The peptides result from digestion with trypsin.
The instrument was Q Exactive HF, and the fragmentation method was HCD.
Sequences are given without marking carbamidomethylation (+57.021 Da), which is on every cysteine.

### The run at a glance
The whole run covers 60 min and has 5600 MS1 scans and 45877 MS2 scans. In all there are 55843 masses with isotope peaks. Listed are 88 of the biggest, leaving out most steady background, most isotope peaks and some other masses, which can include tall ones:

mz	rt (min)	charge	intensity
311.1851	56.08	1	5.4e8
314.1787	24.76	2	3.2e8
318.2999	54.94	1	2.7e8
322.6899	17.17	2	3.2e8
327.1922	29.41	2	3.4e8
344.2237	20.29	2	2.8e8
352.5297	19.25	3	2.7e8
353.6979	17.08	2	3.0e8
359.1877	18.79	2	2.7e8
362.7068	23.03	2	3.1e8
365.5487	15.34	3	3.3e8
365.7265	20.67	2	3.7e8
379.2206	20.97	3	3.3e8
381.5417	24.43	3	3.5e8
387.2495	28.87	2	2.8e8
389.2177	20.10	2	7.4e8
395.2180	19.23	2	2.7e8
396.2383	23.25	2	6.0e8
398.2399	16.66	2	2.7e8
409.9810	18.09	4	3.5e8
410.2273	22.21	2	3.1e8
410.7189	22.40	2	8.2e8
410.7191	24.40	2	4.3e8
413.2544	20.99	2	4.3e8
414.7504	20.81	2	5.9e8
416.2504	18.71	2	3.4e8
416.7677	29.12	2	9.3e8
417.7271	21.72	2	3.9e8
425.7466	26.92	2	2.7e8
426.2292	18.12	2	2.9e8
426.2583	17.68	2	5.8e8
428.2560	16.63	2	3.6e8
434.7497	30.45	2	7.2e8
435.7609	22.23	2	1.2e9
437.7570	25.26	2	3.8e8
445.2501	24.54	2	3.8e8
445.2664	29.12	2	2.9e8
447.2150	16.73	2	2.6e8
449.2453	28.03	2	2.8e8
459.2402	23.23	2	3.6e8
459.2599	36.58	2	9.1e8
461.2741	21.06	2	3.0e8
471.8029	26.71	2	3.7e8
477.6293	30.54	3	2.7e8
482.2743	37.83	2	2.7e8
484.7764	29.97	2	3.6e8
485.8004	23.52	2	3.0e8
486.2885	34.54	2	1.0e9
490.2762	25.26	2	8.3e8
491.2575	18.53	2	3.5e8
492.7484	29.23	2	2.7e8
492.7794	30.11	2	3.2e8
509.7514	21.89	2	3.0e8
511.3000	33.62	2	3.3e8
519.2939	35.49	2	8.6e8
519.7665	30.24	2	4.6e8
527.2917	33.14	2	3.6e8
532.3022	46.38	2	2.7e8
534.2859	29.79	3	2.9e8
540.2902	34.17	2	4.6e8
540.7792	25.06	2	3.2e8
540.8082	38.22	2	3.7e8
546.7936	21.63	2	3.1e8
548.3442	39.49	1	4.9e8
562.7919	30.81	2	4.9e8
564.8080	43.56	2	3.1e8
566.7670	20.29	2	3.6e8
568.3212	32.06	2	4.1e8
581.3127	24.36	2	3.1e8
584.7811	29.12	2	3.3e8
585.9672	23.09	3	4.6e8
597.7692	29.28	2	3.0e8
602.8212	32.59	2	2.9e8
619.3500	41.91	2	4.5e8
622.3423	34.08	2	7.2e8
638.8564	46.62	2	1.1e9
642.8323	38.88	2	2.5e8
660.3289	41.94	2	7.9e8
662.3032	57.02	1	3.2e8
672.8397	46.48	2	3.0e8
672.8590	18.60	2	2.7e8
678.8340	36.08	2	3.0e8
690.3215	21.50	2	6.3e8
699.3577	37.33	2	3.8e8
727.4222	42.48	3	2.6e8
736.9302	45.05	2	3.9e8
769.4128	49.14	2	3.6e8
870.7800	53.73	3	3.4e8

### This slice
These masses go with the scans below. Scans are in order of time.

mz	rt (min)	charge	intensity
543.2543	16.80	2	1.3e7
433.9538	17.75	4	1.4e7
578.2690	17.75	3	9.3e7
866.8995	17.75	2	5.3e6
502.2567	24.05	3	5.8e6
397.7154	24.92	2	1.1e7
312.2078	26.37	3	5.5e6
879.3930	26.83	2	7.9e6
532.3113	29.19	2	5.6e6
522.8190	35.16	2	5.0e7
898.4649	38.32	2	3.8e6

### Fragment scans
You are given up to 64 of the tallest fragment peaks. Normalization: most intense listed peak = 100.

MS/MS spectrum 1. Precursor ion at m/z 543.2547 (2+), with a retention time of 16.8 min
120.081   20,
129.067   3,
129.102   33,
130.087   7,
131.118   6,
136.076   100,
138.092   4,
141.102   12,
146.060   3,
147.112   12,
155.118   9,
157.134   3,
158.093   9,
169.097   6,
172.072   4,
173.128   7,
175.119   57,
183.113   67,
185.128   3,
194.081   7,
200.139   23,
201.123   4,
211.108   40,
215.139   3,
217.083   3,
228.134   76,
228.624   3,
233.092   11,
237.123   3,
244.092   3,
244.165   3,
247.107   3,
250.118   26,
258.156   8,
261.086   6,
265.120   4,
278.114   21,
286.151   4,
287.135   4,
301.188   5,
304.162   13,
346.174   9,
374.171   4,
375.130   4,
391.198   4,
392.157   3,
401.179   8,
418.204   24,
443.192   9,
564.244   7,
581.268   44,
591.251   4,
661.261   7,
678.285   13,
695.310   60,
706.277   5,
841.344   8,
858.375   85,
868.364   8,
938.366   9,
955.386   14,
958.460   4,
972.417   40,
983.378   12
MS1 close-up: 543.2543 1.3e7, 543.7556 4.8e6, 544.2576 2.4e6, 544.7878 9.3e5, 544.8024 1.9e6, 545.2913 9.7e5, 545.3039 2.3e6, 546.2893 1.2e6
First choice: LNYNYNER
Confidence: firm
Also possible: -
Matched peaks: 136.076: immonium Y | 158.093: y1-NH3 | 175.119: y1 | 200.139: a2 | 211.108: b2-NH3 | 228.134: b2 | 244.092: internal-NE | 250.118: internal-NY-CO | 278.114: internal-NY | 286.151: y2-H2O | 287.135: y2-NH3 | 304.162: y2 | 374.171: b3-NH3 | 391.198: b3 | 392.157: internal-NYN | 401.179: y3-NH3 | 418.204: y3 | 564.244: y4-NH3 | 581.268: y4 | 678.285: y5-NH3 | 695.310: y5 | 841.344: y6-NH3 | 858.375: y6 | 955.386: y7-NH3 | 972.417: y7

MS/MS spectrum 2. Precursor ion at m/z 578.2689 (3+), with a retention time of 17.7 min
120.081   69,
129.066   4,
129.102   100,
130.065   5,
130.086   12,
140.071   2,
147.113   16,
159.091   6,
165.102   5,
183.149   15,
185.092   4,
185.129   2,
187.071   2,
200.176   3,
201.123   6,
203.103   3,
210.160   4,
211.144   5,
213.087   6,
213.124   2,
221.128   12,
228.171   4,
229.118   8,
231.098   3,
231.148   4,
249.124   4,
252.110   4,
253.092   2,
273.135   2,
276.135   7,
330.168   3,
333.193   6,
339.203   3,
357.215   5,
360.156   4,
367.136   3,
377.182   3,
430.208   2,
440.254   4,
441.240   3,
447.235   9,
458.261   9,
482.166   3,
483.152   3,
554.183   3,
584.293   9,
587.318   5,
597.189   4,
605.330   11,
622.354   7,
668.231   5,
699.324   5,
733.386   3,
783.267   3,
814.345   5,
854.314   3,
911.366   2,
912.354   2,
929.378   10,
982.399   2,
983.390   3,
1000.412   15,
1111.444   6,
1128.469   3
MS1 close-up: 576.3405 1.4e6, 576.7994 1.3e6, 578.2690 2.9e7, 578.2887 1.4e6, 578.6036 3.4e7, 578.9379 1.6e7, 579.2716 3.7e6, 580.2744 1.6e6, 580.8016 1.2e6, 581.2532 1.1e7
First choice: KVETFQADDDHNWK
Confidence: firm
Also possible: -
Matched peaks: 120.081: immonium F | 129.102: y1-H2O | 130.086: y1-NH3 | 147.113: y1 | 159.091: immonium W | 187.071: internal-AD | 200.176: a2 | 201.123: internal-VE-CO | 203.103: internal-ET-CO | 210.160: b2-H2O | 211.144: b2-NH3 | 213.087: internal-ET-H2O | 221.128: internal-TF-CO | 228.171: b2 | 229.118: internal-VE | 231.098: internal-ET | 249.124: internal-TF | 252.110: internal-HN | 253.092: internal-DH | 276.135: internal-FQ | 330.168: internal-VET | 333.193: y2 | 339.203: b3-H2O | 357.215: b3 | 367.136: internal-DHN | 377.182: internal-TFQ | 430.208: y3-NH3 | 440.254: b4-H2O | 441.240: b4-NH3 | 447.235: y3 | 458.261: b4 | 482.166: internal-DDHN | 584.293: y4 | 587.318: b5-H2O | 605.330: b5 | 699.324: y5 | 733.386: b6 | 814.345: y6 | 911.366: y7-H2O | 912.354: y7-NH3 | 929.378: y7 | 982.399: y8-H2O | 983.390: y8-NH3 | 1000.412: y8 | 1111.444: y9-NH3 | 1128.469: y9

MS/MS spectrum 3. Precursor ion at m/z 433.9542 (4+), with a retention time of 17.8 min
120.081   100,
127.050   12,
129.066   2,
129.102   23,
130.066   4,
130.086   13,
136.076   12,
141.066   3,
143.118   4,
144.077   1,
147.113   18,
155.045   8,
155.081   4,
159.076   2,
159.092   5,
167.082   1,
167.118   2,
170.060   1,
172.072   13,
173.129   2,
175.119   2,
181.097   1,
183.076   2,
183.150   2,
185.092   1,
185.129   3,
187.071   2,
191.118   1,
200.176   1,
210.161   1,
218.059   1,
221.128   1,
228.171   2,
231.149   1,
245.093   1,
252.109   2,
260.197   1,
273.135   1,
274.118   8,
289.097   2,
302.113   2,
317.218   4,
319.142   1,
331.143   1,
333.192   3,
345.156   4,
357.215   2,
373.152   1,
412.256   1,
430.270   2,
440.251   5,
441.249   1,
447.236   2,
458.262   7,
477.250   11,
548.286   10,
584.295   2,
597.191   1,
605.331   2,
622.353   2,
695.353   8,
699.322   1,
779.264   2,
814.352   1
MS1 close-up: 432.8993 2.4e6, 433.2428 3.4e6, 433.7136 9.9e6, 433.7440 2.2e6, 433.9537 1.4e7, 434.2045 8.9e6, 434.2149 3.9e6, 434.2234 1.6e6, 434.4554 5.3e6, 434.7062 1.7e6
Same neutral mass as scan 2, in a different charge state and at about the same time. Shared peaks include scan 2's b4, b5, y1, y2, y3, y4, y5 and y6.
First choice: KVETFQADDDHNWK
Confidence: firm
Also possible: -
Matched peaks: 120.081: immonium F | 129.102: y1-H2O | 130.086: y1-NH3 | 147.113: y1 | 159.076: internal-AD-CO | 159.092: immonium W | 187.071: internal-AD | 200.176: a2 | 210.161: b2-H2O | 228.171: b2 | 252.109: internal-HN | 333.192: y2 | 357.215: b3 | 430.270: a4 | 440.251: b4-H2O | 447.236: y3 | 458.262: b4 | 584.295: y4 | 605.331: b5 | 699.322: y5 | 814.352: y6

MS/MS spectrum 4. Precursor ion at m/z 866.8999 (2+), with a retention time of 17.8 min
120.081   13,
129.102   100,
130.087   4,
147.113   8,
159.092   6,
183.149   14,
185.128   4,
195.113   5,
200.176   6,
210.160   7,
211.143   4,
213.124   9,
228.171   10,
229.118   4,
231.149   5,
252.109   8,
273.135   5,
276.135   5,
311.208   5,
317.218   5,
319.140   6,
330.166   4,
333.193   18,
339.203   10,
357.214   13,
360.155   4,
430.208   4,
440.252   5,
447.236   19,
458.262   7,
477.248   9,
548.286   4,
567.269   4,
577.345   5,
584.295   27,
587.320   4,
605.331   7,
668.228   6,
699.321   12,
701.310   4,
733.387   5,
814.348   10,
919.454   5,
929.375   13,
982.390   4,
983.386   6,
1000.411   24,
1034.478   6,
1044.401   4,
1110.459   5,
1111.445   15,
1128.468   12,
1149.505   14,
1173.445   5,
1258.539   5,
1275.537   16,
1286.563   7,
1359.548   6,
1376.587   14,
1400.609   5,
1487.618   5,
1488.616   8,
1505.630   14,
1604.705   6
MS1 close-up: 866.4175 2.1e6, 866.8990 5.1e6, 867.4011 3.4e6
The same neutral mass as scan 2, at another charge and at about the same time. Shared peaks include scan 2's y2, y3, y4, y5, y6, y7, y8 and y9.
First choice: KVETFQADDDHNWK
Confidence: firm
Also possible: -
Matched peaks: 120.081: immonium F | 129.102: y1-H2O | 130.087: y1-NH3 | 147.113: y1 | 159.092: immonium W | 200.176: a2 | 210.160: b2-H2O | 211.143: b2-NH3 | 228.171: b2 | 229.118: internal-VE | 252.109: internal-HN | 276.135: internal-FQ | 330.166: internal-VET | 333.193: y2 | 339.203: b3-H2O | 357.214: b3 | 430.208: y3-NH3 | 440.252: b4-H2O | 447.236: y3 | 458.262: b4 | 567.269: y4-NH3 | 584.295: y4 | 587.320: b5-H2O | 605.331: b5 | 699.321: y5 | 733.387: b6 | 814.348: y6 | 919.454: b8 | 929.375: y7 | 983.386: y8-NH3 | 1000.411: y8 | 1034.478: b9 | 1110.459: y9-H2O | 1111.445: y9-NH3 | 1128.468: y9 | 1149.505: b10 | 1275.537: y10 | 1286.563: b11 | 1359.548: y11-NH3 | 1376.587: y11 | 1400.609: b12 | 1487.618: y12-H2O | 1488.616: y12-H2O+i | 1505.630: y12 | 1604.705: y13

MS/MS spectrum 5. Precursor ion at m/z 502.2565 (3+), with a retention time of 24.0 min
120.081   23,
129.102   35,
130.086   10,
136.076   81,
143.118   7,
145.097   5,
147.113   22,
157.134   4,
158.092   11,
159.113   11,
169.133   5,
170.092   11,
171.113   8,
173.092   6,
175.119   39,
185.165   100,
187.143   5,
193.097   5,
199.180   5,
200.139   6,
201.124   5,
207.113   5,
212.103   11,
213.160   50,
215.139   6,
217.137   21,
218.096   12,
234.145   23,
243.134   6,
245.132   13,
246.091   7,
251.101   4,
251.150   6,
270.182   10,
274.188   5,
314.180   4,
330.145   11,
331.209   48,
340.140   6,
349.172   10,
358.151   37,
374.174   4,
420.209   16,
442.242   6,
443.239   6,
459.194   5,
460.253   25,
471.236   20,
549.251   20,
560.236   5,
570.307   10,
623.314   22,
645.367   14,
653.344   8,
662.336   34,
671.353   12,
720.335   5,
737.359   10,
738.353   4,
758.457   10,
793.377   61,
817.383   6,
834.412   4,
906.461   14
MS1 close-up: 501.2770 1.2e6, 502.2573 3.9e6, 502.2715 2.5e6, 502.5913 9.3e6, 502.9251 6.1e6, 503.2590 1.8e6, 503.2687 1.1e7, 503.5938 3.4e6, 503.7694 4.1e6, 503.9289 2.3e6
First choice: GYHIVTPNYEGVR
Confidence: firm
Also possible: -
Matched peaks: 136.076: immonium Y | 158.092: y1-NH3 | 175.119: y1 | 193.097: a2 | 274.188: y2 | 314.180: y3-NH3 | 331.209: y3 | 340.140: b3-H2O | 358.151: b3 | 442.242: y4-H2O | 443.239: a4 | 460.253: y4 | 471.236: b4 | 570.307: b5 | 623.314: y5 | 653.344: b6-H2O | 671.353: b6 | 720.335: y6-NH3 | 737.359: y6 | 817.383: y7-NH3 | 834.412: y7

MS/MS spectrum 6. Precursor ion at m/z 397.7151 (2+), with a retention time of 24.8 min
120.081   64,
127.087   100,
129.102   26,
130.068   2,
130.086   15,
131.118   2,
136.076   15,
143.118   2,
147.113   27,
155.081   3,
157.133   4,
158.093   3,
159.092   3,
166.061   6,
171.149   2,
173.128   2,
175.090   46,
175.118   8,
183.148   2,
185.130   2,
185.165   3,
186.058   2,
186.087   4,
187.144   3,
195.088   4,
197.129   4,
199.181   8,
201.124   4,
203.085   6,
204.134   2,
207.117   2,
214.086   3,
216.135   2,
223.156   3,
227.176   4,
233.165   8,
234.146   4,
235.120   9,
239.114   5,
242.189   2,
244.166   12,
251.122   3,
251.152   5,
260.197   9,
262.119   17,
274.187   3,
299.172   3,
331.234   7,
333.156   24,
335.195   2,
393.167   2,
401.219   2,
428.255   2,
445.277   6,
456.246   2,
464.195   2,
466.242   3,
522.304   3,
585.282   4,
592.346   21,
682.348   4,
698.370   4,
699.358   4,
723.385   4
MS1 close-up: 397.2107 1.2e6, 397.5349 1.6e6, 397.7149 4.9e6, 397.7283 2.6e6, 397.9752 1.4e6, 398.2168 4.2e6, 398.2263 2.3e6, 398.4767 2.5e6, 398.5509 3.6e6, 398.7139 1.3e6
First choice: AMFNALK
Confidence: firm
Also possible: -
Matched peaks: 120.081: immonium F | 129.102: y1-H2O | 130.086: y1-NH3 | 147.113: y1 | 175.090: a2 | 203.085: b2 | 242.189: y2-H2O | 260.197: y2 | 299.172: internal-NAL | 331.234: y3 | 333.156: internal-FNA | 428.255: y4-NH3 | 445.277: y4 | 464.195: b4 | 592.346: y5 | 723.385: y6

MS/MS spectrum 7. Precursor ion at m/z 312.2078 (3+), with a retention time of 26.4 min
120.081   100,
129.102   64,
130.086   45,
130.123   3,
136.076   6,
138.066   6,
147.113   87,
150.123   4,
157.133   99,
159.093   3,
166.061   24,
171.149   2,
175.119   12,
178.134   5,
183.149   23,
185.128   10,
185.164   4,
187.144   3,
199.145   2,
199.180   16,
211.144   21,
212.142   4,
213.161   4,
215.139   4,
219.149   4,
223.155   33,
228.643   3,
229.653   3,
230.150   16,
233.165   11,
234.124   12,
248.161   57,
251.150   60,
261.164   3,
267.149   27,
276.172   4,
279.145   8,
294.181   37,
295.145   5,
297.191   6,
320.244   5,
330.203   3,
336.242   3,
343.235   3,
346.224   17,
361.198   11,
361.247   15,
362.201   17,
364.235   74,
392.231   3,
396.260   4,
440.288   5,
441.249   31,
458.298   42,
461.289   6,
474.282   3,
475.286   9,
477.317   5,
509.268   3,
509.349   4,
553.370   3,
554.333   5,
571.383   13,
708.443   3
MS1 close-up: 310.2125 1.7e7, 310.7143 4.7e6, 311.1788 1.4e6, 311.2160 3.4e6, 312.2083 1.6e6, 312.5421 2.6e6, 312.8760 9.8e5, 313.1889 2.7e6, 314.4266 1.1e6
First choice: LIHIPLTK
Confidence: firm
Also possible: -
Matched peaks: 129.102: y1-H2O | 130.086: y1-NH3 | 147.113: y1 | 199.180: a2 | 229.653: y4^2 | 230.150: y2-H2O | 248.161: y2 | 336.242: a3 | 343.235: y3-H2O | 346.224: b3-H2O | 361.247: y3 | 364.235: b3 | 440.288: y4-H2O | 458.298: y4 | 461.289: internal-IHIP | 477.317: b4 | 553.370: y5-H2O | 571.383: y5 | 708.443: y6

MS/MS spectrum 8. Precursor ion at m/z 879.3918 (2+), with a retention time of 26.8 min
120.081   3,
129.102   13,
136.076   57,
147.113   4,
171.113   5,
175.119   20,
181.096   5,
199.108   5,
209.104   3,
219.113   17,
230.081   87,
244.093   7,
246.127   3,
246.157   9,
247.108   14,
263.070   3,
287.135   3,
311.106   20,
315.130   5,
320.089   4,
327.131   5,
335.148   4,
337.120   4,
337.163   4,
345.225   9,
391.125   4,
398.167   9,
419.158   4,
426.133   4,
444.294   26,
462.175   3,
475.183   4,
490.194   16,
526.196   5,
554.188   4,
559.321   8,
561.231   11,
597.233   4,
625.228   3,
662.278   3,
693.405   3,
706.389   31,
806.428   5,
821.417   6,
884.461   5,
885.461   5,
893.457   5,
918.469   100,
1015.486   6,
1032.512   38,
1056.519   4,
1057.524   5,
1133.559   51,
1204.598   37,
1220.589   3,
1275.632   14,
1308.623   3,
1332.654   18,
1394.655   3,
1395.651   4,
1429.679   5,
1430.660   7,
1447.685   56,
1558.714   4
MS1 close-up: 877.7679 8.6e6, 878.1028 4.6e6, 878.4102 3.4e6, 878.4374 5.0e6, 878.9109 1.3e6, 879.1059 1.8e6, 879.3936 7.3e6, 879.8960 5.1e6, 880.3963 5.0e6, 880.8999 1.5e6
First choice: YM[Oxidation]N[Deamidated]GAATNPDFDVVAR
Confidence: firm
Also possible: -
Matched peaks: 120.081: immonium F | 136.076: immonium Y | 171.113: internal-VA | 175.119: y1 | 244.093: internal-N[Deamidated]GA | 246.157: y2 | 247.108: b2-CH4SO | 263.070: internal-M[Oxidation]N[Deamidated] | 287.135: internal-ATN | 311.106: b2 | 315.130: internal-N[Deamidated]GAA | 320.089: internal-M[Oxidation]N[Deamidated]G | 327.131: internal-NPD | 345.225: y3 | 419.158: b4-CH4SO | 426.133: b3 | 444.294: y4 | 475.183: internal-PDFD | 490.194: b5-CH4SO | 526.196: a5 | 554.188: b5 | 559.321: y5 | 561.231: b6-CH4SO | 597.233: a6 | 625.228: b6 | 662.278: b7-CH4SO | 706.389: y6 | 821.417: y7 | 918.469: y8 | 1015.486: y9-NH3 | 1032.512: y9 | 1133.559: y10 | 1204.598: y11 | 1275.632: y12 | 1332.654: y13 | 1429.679: y14-H2O | 1430.660: y14-NH3 | 1447.685: y14

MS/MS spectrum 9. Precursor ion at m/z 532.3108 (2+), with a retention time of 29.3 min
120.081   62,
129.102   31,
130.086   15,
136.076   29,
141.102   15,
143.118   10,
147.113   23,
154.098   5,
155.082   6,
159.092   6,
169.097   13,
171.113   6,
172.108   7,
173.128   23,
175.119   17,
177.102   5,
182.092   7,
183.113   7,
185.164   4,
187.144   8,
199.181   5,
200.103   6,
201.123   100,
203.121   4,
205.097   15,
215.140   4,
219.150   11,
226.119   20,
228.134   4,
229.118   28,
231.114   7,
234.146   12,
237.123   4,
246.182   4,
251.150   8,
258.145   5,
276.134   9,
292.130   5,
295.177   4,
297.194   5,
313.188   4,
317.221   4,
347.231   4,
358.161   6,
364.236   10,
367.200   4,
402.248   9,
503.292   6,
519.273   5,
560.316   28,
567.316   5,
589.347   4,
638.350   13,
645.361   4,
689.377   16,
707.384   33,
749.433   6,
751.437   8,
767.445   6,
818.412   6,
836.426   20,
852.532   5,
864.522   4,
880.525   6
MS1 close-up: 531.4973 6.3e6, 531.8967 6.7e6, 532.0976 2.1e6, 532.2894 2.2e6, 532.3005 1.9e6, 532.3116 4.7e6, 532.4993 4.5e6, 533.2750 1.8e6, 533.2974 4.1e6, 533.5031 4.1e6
First choice: QALIAGYLSK
Confidence: firm
Also possible: -
Matched peaks: 129.102: y1-H2O | 130.086: y1-NH3 | 136.076: immonium Y | 147.113: y1 | 172.108: a2 | 182.092: b2-H2O | 200.103: b2 | 234.146: y2 | 295.177: b3-H2O | 313.188: b3 | 347.231: y3 | 567.316: y5 | 638.350: y6 | 751.437: y7 | 864.522: y8

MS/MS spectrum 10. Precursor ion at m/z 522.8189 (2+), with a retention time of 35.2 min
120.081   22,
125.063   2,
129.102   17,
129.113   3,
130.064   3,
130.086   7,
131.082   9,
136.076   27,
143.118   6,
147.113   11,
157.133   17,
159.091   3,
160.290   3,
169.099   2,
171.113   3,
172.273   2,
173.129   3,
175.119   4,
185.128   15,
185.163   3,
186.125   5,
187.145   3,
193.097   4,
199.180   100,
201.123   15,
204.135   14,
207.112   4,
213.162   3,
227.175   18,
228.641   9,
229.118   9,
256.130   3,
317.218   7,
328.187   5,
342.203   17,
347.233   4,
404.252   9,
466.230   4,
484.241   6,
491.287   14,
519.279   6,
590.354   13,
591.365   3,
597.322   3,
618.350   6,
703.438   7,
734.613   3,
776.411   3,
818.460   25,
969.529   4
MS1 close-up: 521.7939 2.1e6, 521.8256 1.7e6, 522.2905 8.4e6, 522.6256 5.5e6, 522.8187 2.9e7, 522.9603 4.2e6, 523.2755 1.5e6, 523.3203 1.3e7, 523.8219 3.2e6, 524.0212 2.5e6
First choice: LLDIVSSLGK
Confidence: firm
Also possible: -
Matched peaks: 129.102: y1-H2O | 130.086: y1-NH3 | 143.118: internal-LG-CO | 147.113: y1 | 171.113: internal-LG | 173.129: internal-SL-CO | 186.125: y2-H2O | 199.180: a2 | 201.123: internal-SL | 204.135: y2 | 213.162: internal-IV | 227.175: b2 | 229.118: internal-LD | 317.218: y3 | 328.187: internal-DIV | 342.203: b3 | 404.252: y4 | 491.287: y5 | 590.354: y6 | 703.438: y7 | 818.460: y8

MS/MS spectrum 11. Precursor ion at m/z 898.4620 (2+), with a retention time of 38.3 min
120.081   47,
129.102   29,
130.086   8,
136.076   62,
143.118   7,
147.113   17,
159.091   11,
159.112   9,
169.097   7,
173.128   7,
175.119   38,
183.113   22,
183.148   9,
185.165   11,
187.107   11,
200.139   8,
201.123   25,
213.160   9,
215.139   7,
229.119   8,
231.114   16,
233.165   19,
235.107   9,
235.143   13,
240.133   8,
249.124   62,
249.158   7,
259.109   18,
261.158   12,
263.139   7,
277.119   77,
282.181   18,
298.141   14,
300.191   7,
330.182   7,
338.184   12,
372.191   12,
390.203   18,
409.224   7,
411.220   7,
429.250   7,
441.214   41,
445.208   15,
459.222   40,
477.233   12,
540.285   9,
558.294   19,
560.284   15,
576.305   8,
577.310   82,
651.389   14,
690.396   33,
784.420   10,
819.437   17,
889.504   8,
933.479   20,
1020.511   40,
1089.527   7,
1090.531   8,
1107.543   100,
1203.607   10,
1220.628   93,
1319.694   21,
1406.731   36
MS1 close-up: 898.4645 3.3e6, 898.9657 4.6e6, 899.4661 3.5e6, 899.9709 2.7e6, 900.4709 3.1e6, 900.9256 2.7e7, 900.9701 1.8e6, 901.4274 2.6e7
First choice: EFISVLSSNELPAAYR
Confidence: firm
Also possible: -
Matched peaks: 120.081: immonium F | 136.076: immonium Y | 159.112: internal-SV-CO | 169.097: internal-PA | 173.128: internal-IS-CO | 175.119: y1 | 183.113: internal-IS-H2O | 185.165: internal-VL-CO | 187.107: internal-SV | 201.123: internal-IS | 213.160: internal-VL | 233.165: internal-FI-CO | 235.107: internal-AY | 240.133: internal-PAA | 249.124: a2 | 259.109: b2-H2O | 261.158: internal-FI | 277.119: b2 | 282.181: internal-LPA | 300.191: internal-ISV | 338.184: y2 | 372.191: b3-H2O | 390.203: b3 | 409.224: y3 | 459.222: b4-H2O | 477.233: b4 | 558.294: b5-H2O | 560.284: y5-NH3 | 576.305: b5 | 577.310: y5 | 690.396: y6 | 819.437: y7 | 933.479: y8 | 1020.511: y9 | 1107.543: y10 | 1203.607: y11-NH3 | 1220.628: y11 | 1319.694: y12 | 1406.731: y13

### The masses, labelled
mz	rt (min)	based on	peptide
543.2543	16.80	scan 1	LNYNYNER
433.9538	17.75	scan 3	KVETFQADDDHNWK
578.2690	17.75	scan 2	KVETFQADDDHNWK
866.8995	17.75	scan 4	KVETFQADDDHNWK
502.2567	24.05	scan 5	GYHIVTPNYEGVR
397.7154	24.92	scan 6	AMFNALK
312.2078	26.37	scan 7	LIHIPLTK
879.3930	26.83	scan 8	YM[Oxidation]N[Deamidated]GAATNPDFDVVAR
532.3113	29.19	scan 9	QALIAGYLSK
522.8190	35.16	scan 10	LLDIVSSLGK
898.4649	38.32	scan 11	EFISVLSSNELPAAYR